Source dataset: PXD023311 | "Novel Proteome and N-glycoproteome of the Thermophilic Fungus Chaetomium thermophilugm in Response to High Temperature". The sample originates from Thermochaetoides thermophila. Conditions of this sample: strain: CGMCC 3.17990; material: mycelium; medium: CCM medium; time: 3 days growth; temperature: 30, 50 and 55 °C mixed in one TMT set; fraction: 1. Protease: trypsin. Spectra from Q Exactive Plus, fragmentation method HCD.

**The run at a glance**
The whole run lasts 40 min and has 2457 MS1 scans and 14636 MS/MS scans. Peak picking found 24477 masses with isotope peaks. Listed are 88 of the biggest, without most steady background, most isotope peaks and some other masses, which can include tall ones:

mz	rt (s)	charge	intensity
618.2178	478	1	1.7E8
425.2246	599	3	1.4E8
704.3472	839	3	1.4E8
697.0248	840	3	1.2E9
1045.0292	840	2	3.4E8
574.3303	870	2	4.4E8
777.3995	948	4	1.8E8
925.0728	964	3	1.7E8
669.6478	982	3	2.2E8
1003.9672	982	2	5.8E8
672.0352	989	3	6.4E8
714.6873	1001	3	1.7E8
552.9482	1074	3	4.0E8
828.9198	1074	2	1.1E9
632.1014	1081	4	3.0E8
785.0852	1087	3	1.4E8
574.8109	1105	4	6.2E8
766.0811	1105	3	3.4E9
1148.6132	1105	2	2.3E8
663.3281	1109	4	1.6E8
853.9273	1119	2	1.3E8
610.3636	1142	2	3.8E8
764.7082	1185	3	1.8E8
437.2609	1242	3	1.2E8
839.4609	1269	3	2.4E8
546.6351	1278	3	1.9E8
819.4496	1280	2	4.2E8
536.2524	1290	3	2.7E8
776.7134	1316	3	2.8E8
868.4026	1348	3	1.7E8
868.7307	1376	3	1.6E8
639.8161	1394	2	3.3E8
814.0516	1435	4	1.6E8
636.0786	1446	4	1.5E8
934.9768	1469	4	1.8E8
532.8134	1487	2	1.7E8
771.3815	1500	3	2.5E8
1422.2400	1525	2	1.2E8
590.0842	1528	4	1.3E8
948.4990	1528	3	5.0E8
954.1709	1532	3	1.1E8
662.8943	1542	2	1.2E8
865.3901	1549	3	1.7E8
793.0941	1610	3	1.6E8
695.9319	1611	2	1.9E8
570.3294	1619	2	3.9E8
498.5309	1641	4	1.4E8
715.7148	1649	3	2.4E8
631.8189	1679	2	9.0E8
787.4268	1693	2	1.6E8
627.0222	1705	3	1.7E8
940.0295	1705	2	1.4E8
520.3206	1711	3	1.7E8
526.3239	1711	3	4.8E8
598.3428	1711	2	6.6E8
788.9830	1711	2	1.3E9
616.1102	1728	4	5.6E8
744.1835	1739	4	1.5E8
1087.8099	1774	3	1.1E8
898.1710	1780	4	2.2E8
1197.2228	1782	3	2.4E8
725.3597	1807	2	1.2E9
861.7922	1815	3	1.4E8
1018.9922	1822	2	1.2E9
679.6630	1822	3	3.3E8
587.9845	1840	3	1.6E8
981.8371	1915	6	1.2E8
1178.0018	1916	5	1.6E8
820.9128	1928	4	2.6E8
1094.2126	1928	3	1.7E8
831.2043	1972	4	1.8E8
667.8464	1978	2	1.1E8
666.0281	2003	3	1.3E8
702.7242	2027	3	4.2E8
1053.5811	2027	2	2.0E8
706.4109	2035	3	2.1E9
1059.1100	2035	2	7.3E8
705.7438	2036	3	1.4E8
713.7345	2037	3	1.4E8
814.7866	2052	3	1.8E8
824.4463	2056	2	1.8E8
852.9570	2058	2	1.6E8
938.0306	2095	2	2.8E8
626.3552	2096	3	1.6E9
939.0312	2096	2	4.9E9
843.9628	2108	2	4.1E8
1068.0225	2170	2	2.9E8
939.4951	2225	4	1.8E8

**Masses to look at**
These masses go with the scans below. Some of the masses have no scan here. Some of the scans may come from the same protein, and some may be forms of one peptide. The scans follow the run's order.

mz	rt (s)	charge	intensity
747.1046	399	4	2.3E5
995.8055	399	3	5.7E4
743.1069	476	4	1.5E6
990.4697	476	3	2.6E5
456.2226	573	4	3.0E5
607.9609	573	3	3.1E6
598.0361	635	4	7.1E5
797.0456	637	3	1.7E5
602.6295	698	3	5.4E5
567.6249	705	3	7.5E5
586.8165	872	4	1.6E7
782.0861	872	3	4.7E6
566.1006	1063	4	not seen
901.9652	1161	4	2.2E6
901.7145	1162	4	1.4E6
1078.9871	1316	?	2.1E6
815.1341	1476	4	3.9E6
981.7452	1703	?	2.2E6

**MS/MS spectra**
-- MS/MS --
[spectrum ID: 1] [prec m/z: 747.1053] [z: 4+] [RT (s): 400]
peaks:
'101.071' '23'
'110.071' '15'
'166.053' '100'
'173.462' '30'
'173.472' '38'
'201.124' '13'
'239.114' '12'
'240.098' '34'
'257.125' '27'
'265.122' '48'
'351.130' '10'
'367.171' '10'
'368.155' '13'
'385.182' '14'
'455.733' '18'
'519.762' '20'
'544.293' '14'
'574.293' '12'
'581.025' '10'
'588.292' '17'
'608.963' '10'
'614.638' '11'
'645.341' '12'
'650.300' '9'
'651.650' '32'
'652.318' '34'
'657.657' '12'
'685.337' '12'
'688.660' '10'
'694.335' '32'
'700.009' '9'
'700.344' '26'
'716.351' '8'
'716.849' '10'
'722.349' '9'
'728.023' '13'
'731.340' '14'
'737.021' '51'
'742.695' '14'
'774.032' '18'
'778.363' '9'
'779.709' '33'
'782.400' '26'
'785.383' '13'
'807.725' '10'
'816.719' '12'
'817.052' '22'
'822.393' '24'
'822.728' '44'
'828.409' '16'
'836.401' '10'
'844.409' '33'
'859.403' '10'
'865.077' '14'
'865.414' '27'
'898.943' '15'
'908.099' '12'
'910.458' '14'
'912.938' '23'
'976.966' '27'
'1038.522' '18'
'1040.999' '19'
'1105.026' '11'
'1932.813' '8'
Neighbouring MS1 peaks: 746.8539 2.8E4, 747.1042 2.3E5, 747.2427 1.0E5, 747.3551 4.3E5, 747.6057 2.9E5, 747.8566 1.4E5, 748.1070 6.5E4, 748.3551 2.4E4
What each peak is: y1+ (166.053) | b16+++ (737.021) | y2+ (265.122) | b18+++ iso1 (822.728) | b9++ (652.318) | b12++ (844.409) | b17+++ (779.709) | b15+++ (694.335) | b14+++ (651.650) | int QQ (257.125) | b14++ (976.966) | b19+++ iso1 (865.414) | b5+ (782.400) | b18+++ (822.393) | b13++ (912.938) | immonium Q (101.071) | b7++ (519.762) | b15++ (1040.999) | b6++ (455.733) | b7+ (1038.522) | b8++ (588.292) | immonium H (110.071) | b6+ (910.458) | b3+ (544.293) | int QQQ (385.182) | b19+++ (865.077) | int ETH (368.155) | y2-CH4SO+ (201.124) | int TH (239.114) | b4+ (645.341) | b16++ (1105.026) | b13+++ (608.963) | int THQ (367.171) | b10++ iso1 (716.849) | b10++ (716.351)
Shortlist:
#1 (tmt)-GQETHQQHQQQQHQQQQQQQVM(ox)	0.99

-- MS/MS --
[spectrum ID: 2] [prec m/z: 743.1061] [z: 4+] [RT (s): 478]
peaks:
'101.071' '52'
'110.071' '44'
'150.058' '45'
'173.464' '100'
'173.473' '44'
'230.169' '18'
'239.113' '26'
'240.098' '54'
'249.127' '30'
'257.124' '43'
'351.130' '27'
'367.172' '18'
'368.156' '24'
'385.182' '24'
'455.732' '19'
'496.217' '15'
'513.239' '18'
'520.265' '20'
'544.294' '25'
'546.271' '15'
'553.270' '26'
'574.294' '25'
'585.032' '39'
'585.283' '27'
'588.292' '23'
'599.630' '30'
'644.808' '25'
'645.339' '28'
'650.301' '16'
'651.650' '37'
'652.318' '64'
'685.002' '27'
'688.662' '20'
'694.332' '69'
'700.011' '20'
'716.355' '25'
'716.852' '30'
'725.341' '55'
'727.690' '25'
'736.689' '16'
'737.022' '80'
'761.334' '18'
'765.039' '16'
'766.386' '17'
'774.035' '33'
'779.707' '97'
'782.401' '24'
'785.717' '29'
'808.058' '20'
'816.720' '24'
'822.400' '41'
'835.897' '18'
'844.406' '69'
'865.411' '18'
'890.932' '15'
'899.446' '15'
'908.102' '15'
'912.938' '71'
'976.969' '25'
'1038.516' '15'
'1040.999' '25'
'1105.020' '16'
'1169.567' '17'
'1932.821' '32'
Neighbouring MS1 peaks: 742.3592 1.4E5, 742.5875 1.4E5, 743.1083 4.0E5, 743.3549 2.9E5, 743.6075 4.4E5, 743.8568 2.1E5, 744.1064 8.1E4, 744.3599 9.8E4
Against scan 1, this peptide measures about 16.00 Da lighter. Recurring here: scan 1's b14++, b14+++, b15++, b15+++, b16++, b16+++, b17+++ and b18+++. Moved by the same mass: scan 1's y1+ to 150.058, y2+ to 249.127.
What each peak is: b17+++ (779.707) | b16+++ (737.022) | b13++ (912.938) | b15+++ (694.332) | b12++ (844.406) | b9++ (652.318) | immonium Q (101.071) | y1+ (150.058) | immonium H (110.071) | int QQ (257.124) | b18+++ (822.400) | b14+++ (651.650) | b10++ iso1 (716.852) | y2+ (249.127) | b4+ (645.339) | int TH (239.113) | b15++ (1040.999) | b3+ (544.294) | b14++ (976.969) | b10++ (716.355) | int ETH (368.156) | b5+ (782.401) | int QQQ (385.182) | b8++ (588.292) | b6++ (455.732) | whole tag (230.169) | int THQ (367.172) | int QQQQ (513.239) | b12-NH3++ (835.897) | b16++ (1105.020) | b7+ (1038.516) | int QETH (496.217)
Shortlist:
#1 (tmt)-GQETHQQHQQQQHQQQQQQQVM	0.99

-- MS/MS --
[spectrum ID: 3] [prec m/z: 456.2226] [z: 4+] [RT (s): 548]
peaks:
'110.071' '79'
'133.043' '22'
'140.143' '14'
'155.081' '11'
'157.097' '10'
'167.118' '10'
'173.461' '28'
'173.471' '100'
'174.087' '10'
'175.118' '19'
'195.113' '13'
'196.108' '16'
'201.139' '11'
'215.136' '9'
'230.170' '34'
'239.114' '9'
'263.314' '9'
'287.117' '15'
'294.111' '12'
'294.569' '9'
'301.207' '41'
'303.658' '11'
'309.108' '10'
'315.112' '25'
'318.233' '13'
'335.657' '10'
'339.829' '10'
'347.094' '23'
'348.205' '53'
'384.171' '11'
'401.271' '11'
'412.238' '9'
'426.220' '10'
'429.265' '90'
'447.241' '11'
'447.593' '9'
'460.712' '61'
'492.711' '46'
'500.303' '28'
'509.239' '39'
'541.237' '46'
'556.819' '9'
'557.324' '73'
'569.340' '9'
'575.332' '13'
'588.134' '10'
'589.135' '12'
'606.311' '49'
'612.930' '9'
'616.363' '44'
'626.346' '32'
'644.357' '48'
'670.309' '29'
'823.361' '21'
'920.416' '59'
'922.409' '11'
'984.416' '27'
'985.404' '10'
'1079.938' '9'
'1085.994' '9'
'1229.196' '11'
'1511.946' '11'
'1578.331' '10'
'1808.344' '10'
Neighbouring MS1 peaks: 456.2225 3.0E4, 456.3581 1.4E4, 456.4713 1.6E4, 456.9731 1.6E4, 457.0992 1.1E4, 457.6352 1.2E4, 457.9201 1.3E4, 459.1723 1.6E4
What each peak is: b2+ (429.265) | immonium H (110.071) | b4+ (557.324) | y8-CH4SO++ (460.712) | y8-CH4SO+ (920.416) | y5-CH4SO+ (606.311) | b5+ (644.357) | y8++ (492.711) | y9++ (541.237) | a5+ (616.363) | b1+ (301.207) | y9-CH4SO++ (509.239) | whole tag (230.170) | b5-H2O+ (626.346) | y5+ (670.309) | b3+ (500.303) | y8+ (984.416) | int PGC(cam) (315.112) | immonium C(cam) (133.043) | y7-CH4SO+ (823.361) | y1+ (175.118) | a2+ (401.271) | y5-CH4SO++ (303.658) | y5++ (335.657) | y3+ (426.220) | b2-NH3+ (412.238)
Shortlist:
#1 (tmt)-AQAGSPPPGC(cam)PM(ox)HNR	0.99

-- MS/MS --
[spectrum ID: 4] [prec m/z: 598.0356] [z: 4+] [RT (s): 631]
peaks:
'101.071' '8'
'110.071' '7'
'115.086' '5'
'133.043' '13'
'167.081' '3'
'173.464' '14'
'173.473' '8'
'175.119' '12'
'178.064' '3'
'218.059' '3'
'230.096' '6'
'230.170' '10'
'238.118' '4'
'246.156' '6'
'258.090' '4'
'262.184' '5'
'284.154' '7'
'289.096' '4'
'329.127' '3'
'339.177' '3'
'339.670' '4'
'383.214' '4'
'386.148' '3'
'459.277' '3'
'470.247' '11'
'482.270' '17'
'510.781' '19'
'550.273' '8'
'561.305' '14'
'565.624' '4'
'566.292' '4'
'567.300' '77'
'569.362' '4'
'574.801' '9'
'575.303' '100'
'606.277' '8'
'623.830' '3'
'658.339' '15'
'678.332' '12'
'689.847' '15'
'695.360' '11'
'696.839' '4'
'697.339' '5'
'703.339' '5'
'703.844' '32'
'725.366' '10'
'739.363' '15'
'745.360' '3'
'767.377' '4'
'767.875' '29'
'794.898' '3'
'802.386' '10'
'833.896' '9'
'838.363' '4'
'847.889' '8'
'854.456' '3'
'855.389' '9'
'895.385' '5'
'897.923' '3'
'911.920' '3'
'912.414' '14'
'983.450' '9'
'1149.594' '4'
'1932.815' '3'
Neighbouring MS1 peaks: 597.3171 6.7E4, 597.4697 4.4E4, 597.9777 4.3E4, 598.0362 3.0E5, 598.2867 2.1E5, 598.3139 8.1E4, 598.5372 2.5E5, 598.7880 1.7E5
What each peak is: b6++ (575.303) | y5+ (567.300) | b8++ (703.844) | b10++ (767.875) | b5++ (510.781) | b4++ (482.270) | b9++ (739.363) | y8+ (912.414) | immonium C(cam) (133.043) | y6-NH3+ (678.332) | y1+ (175.119) | y4+ (470.247) | y6+ (695.360) | whole tag (230.170) | y7+ (855.389) | y9+ (983.450) | b3+ (606.277) | immonium Q (101.071) | b11++ (847.889) | y5-NH3+ (550.273) | immonium H (110.071) | y5++ (284.154) | int PC(cam)-CO (230.096) | y2+ (246.156) | y8-NH3+ (895.385) | b6-H2O++ (566.292) | int PC(cam) (258.090) | y6-NH3++ (339.670) | y7-NH3+ (838.363) | b6+ (1149.594) | int C(cam)Q (289.096) | y3+ (383.214) | b7++ (623.830) | y6-H2O++ (339.177) | int GC(cam) (218.059) | int PC(cam)A (329.127) | b12++ (911.920) | int C(cam)QP (386.148)
Shortlist:
#1 (tmt)-TC(cam)DK(tmt)GEPC(cam)AGC(cam)QPSHAR	0.99

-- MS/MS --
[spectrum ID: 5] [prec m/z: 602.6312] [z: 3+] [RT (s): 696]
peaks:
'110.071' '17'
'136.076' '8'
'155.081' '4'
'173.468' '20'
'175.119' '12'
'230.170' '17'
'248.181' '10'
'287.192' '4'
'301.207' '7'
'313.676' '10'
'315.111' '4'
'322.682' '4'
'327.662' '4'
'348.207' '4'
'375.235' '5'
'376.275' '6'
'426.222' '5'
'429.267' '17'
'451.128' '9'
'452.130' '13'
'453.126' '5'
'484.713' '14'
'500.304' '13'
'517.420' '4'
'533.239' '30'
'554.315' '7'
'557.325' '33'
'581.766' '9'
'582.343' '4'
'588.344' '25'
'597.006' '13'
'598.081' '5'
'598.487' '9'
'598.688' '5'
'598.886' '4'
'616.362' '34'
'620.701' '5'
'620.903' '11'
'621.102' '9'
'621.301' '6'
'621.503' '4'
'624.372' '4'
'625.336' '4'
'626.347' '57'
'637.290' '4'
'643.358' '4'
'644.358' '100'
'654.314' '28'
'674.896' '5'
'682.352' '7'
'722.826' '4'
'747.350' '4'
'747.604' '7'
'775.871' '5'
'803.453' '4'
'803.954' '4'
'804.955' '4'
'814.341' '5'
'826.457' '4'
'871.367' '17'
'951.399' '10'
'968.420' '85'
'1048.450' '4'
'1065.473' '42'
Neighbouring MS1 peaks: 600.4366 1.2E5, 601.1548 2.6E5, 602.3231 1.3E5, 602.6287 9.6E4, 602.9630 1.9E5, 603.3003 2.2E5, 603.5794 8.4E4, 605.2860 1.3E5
Against scan 3, this peptide measures about 15.99 Da lighter. Recurring here: that scan's b1+, b2+, b3+, b4+, b5+, y1+ and y3+. Moved by the same mass, divided by the ion's charge: scan 3's y5+ to 654.314, y5++ to 327.662, y8+ to 968.420, y8++ to 484.713, y9++ to 533.239.
What each peak is: b5+ (644.358) | y8+ (968.420) | b5-H2O+ (626.347) | y9+ (1065.473) | a5+ (616.362) | b4+ (557.325) | y9++ (533.239) | y5+ (654.314) | y7+ (871.367) | immonium H (110.071) | b2+ (429.267) | whole tag (230.170) | y8++ (484.713) | b3+ (500.304) | y1+ (175.119) | y8-NH3+ (951.399) | y10++ (581.766) | b1+ (301.207) | y6+ (814.341) | y3+ (426.222) | y9-NH3+ (1048.450) | int PGC(cam) (315.111) | y5++ (327.662) | y5-NH3+ (637.290) | int PG (155.081)
Shortlist:
#1 (tmt)-AQAGSPPPGC(cam)PMHNR	0.99

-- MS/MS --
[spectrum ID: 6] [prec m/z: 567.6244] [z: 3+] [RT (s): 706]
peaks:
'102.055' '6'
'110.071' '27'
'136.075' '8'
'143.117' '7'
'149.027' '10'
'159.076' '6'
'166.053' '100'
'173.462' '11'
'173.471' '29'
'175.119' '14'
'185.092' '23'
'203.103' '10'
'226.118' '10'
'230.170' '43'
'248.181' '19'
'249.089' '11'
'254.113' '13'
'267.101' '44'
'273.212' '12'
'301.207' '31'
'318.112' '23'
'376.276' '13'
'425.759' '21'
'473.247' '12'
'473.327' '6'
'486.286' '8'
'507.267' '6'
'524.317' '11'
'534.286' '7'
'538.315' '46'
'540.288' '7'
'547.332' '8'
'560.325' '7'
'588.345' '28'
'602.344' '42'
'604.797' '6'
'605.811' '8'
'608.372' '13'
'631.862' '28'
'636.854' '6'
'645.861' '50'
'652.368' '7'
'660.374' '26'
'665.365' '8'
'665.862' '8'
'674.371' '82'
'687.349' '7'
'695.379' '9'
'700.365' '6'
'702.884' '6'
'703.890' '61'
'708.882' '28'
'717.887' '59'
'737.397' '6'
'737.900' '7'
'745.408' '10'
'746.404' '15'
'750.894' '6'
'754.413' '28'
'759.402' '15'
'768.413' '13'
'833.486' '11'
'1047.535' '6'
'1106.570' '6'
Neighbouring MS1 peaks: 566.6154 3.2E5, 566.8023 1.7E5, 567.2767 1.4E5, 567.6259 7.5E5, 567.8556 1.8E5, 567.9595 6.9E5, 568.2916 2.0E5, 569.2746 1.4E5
What each peak is: y1+ (166.053) | b12++ (674.371) | b13++ (717.887) | b11++ (645.861) | b9++ (538.315) | y2+ (267.101) | whole tag (230.170) | b10++ (602.344) | b1+ (301.207) | b13-H2O++ (708.882) | b7++ (425.759) | b14-H2O++ (759.402) | b14++ (768.413) | b4-NH3+ (608.372) | a1+ (273.212) | y2-H2O+ (249.089) | b7-NH3+ (833.486) | int PQ (226.118) | y2-CH4SO+ (203.103) | b12-NH3++ (665.862) | b12-H2O++ (665.365) | b11-H2O++ (636.854) | y1-CH4SO+ (102.055)
Shortlist:
#1 (tmt)-APARPAGPQQSGSTM(ox)	0.99

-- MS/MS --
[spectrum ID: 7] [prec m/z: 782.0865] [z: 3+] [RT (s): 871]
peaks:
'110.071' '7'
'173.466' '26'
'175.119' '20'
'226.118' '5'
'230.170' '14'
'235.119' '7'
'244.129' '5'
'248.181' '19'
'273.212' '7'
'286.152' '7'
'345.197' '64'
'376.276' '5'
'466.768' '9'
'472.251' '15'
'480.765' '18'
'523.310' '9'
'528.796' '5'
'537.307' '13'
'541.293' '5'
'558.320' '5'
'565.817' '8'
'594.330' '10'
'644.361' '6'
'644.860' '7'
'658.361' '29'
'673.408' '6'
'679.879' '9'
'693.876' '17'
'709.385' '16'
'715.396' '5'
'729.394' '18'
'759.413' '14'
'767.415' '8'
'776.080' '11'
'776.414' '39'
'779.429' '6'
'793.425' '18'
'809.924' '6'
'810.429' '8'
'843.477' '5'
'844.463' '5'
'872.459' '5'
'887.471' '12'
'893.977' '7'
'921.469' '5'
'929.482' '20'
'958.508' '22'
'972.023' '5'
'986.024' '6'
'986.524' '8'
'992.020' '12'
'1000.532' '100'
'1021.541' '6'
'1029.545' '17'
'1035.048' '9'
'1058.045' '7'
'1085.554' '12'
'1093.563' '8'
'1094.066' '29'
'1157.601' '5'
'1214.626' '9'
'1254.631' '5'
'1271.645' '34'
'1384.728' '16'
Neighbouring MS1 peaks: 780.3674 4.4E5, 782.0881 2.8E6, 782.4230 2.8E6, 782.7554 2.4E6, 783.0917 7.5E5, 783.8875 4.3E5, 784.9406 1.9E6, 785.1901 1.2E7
What each peak is: y20++ (1000.532) | b1+ (345.197) | prec-NH3+++ (776.414) | y13+ (1271.645) | y6+ (658.361) | y9+ (958.508) | y1+ (175.119) | b17++ (929.482) | b7++ (480.765) | b13++ (729.394) | b14++ (793.425) | b12++ (693.876) | y10+ (1029.545) | b5-NH3+ (709.385) | y14+ (1384.728) | b7-NH3++ (472.251) | y7+ (759.413) | whole tag (230.170) | b8++ (537.307) | y8+ (887.471) | y20-NH3++ (992.020) | prec-H2O+++ (776.080) | b10++ (594.330) | y12+ (1214.626) | b18++ iso1 (986.524) | b9++ (565.817) | y16++ iso1 (810.429) | int PH (235.119) | y18++ (893.977) | y2-NH3+ (286.152) | immonium H (110.071) | y16++ (809.924) | b19++ (1021.541) | b18++ (986.024) | y19++ (972.023) | y11+ (1157.601) | b16++ (872.459) | b3+ (558.320) | b3-NH3+ (541.293) | b8-NH3++ (528.796) | y13-NH3+ (1254.631)
Shortlist:
#1 (tmt)-N(deam)GRPAPHLGGQAAQTGNLAQR	0.99

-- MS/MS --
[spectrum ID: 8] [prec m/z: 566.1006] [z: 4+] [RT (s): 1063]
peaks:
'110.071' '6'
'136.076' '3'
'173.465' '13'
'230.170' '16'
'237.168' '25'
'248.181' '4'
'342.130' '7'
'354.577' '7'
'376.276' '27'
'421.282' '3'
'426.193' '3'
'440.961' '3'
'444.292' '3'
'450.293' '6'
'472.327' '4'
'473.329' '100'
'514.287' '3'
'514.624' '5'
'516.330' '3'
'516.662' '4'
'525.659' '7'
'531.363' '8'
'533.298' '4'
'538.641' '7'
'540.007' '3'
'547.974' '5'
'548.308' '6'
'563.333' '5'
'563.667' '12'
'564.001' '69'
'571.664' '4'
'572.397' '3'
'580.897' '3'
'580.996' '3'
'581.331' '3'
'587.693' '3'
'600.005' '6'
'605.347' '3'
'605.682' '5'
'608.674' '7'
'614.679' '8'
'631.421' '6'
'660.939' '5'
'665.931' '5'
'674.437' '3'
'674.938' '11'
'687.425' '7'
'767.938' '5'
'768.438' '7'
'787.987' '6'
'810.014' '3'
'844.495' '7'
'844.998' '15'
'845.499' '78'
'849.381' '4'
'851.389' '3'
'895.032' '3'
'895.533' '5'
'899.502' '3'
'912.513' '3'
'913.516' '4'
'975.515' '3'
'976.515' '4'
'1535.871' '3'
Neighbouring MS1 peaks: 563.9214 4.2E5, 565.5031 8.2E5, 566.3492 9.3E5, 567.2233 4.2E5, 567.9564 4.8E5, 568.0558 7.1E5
What each peak is: y2+ (473.329) | b9++ iso2 (845.499) | b9+++ iso2 (564.001) | y1+ (376.276) | y2++ (237.168) | whole tag (230.170) | b9++ iso1 (844.998) | b9+++ iso1 (563.667) | int PED (342.130) | b9++ (844.495) | y4+ (687.425) | b9+++ (563.333) | y6+ (913.516) | y3+ (572.397)
Shortlist:
#1 (tmt)-K(tmt)K(tmt)N(deam)VTSPEDVPK(tmt) picked at isotope +2	0.70

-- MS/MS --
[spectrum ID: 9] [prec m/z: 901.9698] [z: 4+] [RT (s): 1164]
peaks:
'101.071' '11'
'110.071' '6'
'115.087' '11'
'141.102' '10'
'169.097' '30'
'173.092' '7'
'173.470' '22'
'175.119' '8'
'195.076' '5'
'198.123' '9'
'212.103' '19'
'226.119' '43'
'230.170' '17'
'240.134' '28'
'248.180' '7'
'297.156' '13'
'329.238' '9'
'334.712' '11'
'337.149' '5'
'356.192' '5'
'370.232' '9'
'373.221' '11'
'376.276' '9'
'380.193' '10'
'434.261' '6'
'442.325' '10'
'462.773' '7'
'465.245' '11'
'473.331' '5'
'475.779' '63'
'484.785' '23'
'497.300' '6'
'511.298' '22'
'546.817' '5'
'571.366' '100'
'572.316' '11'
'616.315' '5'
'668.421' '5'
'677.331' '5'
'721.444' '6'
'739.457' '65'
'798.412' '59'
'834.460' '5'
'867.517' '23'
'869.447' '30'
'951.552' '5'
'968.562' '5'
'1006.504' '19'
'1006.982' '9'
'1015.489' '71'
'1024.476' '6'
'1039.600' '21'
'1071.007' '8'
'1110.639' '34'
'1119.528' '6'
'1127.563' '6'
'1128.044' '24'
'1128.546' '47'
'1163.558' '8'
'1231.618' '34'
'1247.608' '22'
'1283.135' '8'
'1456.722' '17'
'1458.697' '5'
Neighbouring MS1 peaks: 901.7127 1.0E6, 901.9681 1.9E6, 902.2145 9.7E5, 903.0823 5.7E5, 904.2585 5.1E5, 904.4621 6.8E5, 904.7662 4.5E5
What each peak is: b3+ (571.366) | y19++ (1015.489) | b5+ (739.457) | y7+ (798.412) | y21++ iso1 (1128.546) | int PQ (226.119) | y11+ (1231.618) | b9+ (1110.639) | int PA (169.097) | y8+ (869.447) | int AAP (240.134) | y21++ (1128.044) | b6+ (867.517) | y24++ (1247.608) | b8+ (1039.600) | y9+ (1006.504) | whole tag (230.170) | y13+ (1456.722) | int PAQ (297.156) | y5+ (572.316) | immonium Q (101.071) | y3+ (373.221) | int PAAPQ (465.245) | int PA-CO (141.102) | b2+ (442.325) | int PQ-CO (198.123) | b1+ (329.238) | y19-NH3++ (1006.982) | y20-NH3++ (1071.007) | y25++ (1283.135) | y1+ (175.119) | y22++ (1163.558) | int TA (173.092) | y21-NH3++ (1119.528) | immonium H (110.071) | b5-H2O+ (721.444) | y11++ (616.315) | b7+ (968.562) | y19+++ (677.331) | y3-NH3+ (356.192) | b4+ (668.421)
Shortlist:
#1 (tmt)-VLEPAQTAAPAAPQPQSSSSPQPQHAPEAQPTR picked at isotope +1	0.99

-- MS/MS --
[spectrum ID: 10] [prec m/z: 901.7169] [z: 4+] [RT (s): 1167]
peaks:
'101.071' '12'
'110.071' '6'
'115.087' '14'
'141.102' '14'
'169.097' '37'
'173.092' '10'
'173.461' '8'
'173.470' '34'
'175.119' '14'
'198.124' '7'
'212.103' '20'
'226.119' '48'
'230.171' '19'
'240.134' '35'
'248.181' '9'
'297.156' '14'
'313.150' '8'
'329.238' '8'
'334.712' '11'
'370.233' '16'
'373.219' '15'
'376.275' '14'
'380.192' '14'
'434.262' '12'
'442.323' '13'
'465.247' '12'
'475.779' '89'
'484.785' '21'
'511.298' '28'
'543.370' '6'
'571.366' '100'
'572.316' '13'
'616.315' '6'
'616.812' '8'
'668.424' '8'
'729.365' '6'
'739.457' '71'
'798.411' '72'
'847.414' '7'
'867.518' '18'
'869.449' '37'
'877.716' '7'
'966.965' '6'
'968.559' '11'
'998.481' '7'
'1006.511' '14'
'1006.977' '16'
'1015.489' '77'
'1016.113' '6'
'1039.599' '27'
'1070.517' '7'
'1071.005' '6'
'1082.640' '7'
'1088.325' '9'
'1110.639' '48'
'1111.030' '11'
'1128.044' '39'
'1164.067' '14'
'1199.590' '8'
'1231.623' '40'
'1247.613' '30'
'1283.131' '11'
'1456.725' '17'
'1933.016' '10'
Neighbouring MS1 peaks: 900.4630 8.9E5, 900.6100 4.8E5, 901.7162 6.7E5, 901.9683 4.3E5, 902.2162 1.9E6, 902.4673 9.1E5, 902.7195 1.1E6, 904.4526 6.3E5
What each peak is: b3+ (571.366) | y19++ (1015.489) | y7+ (798.411) | b5+ (739.457) | b9+ (1110.639) | int PQ (226.119) | y11+ (1231.623) | y21++ (1128.044) | int PA (169.097) | y8+ (869.449) | int AAP (240.134) | y24++ (1247.613) | b8+ (1039.599) | whole tag (230.171) | b6+ (867.518) | y13+ (1456.725) | y19-NH3++ (1006.977) | y3+ (373.219) | y9+ (1006.511) | int PA-CO (141.102) | int PAQ (297.156) | y1+ (175.119) | b2+ (442.323) | y5+ (572.316) | immonium Q (101.071) | int PAAPQ (465.247) | b7+ (968.559) | y25++ (1283.131) | int TA (173.092) | b1+ (329.238) | y11++ iso1 (616.812) | b4+ (668.424) | int PQS (313.150) | y20-H2O++ (1070.517) | int PQ-CO (198.124) | a9+ (1082.640) | y11++ (616.315) | a3+ (543.370) | y18++ (966.965) | immonium H (110.071) | y20-NH3++ (1071.005)
Shortlist:
#1 (tmt)-VLEPAQTAAPAAPQPQSSSSPQPQHAPEAQPTR	0.99

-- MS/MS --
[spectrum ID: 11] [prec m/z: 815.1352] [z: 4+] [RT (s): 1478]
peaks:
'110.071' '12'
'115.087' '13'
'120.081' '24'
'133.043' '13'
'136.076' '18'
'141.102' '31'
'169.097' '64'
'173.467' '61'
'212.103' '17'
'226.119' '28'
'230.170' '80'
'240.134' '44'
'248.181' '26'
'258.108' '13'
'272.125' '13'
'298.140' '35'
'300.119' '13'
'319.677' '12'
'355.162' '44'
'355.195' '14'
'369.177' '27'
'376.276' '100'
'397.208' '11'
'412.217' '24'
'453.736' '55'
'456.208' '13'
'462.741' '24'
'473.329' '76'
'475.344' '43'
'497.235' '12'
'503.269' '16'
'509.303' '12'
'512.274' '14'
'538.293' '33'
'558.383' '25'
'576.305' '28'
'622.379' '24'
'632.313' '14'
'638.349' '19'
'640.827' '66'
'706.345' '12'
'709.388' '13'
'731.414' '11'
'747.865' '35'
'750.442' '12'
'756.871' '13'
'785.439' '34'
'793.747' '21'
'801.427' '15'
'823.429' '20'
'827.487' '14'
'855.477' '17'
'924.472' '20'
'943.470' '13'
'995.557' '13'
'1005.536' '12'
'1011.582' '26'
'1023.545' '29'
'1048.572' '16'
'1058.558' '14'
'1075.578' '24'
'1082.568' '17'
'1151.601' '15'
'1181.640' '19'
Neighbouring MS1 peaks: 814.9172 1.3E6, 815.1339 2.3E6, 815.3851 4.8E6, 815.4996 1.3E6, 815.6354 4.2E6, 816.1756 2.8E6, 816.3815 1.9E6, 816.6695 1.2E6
What each peak is: y1+ (376.276) | whole tag (230.170) | b10++ (640.827) | b7-H2O++ (453.736) | y2+ (475.344) | b12-H2O++ (747.865) | y7++ (538.293) | b8+ (1023.545) | b9++ (576.305) | y7-CH4SO+ (1011.582) | y3-CH4SO+ (558.383) | b7++ (462.741) | y3+ (622.379) | y7+ (1075.578) | b6++ (412.217) | immonium F (120.081) | b6+ (823.429) | b7+ (924.472) | b4+ (638.349) | int PN (212.103) | b8-H2O++ (503.269) | b9+ (1151.601) | y7-NH3+ (1058.558) | b8++ (512.274) | b10-NH3++ (632.313) | b5++ (355.195) | immonium C(cam) (133.043) | b5+ (709.388) | b12++ (756.871) | int QE (258.108) | b8-H2O+ (1005.536) | b11++ (706.345) | b4++ (319.677) | b3+ (509.303) | immonium H (110.071) | y4+ (750.442)
Shortlist:
#1 (tmt)-AAHEANTVQEMTM(ox)SC(cam)FEPNNQM(ox)VK(tmt)	0.98

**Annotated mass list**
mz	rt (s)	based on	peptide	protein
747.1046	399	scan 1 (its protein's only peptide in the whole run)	(tmt)-GQETHQQHQQQQHQQQQQQQVM(ox)	alpha-1,2-Mannosidase (G0SF33) (rests on one peptide)
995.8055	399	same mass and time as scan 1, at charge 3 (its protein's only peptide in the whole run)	(tmt)-GQETHQQHQQQQHQQQQQQQVM(ox)	alpha-1,2-Mannosidase (G0SF33) (rests on one peptide)
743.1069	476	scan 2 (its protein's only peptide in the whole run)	(tmt)-GQETHQQHQQQQHQQQQQQQVM	alpha-1,2-Mannosidase (G0SF33) (rests on one peptide)
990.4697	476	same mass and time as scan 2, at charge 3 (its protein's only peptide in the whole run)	(tmt)-GQETHQQHQQQQHQQQQQQQVM	alpha-1,2-Mannosidase (G0SF33) (rests on one peptide)
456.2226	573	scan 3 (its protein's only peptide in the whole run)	(tmt)-AQAGSPPPGC(cam)PM(ox)HNR	Holocytochrome c-type synthase (G0S9M6) (rests on one peptide)
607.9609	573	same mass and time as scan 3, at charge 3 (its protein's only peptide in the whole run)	(tmt)-AQAGSPPPGC(cam)PM(ox)HNR	Holocytochrome c-type synthase (G0S9M6) (rests on one peptide)
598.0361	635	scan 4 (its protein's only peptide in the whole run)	(tmt)-TC(cam)DK(tmt)GEPC(cam)AGC(cam)QPSHAR	C6 finger domain-containing protein (G0SAH3) (rests on one peptide)
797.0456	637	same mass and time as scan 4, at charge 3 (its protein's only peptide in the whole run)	(tmt)-TC(cam)DK(tmt)GEPC(cam)AGC(cam)QPSHAR	C6 finger domain-containing protein (G0SAH3) (rests on one peptide)
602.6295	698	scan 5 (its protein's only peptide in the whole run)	(tmt)-AQAGSPPPGC(cam)PMHNR	Holocytochrome c-type synthase (G0S9M6) (rests on one peptide)
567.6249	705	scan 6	(tmt)-APARPAGPQQSGSTM(ox)	LsmAD domain-containing protein (G0S224)
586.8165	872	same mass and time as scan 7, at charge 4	(tmt)-N(deam)GRPAPHLGGQAAQTGNLAQR	LsmAD domain-containing protein (G0S224)
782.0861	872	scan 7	(tmt)-N(deam)GRPAPHLGGQAAQTGNLAQR	LsmAD domain-containing protein (G0S224)
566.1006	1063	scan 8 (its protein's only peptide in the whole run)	(tmt)-K(tmt)K(tmt)N(deam)VTSPEDVPK(tmt) picked at isotope +2 (uncertain)	alpha-1,2-Mannosidase (G0SF33), if the peptide is right (rests on one peptide)
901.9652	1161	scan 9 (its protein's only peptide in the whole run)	(tmt)-VLEPAQTAAPAAPQPQSSSSPQPQHAPEAQPTR picked at isotope +1	UBX domain-containing protein 2 (G0S1C2) (rests on one peptide)
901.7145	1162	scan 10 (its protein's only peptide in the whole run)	(tmt)-VLEPAQTAAPAAPQPQSSSSPQPQHAPEAQPTR	UBX domain-containing protein 2 (G0S1C2) (rests on one peptide)
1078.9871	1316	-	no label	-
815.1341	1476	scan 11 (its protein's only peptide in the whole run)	(tmt)-AAHEANTVQEMTM(ox)SC(cam)FEPNNQM(ox)VK(tmt)	Tubulin alpha chain (G0S1Y1) (rests on one peptide)
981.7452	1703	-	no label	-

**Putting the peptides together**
- Scans 6 and 7: 2 peptides of LsmAD domain-containing protein (CTHT_0015730, G0S224, Chaetomium thermophilum). These scans cover residues 620-634 and 658-678 of its 1092 residues.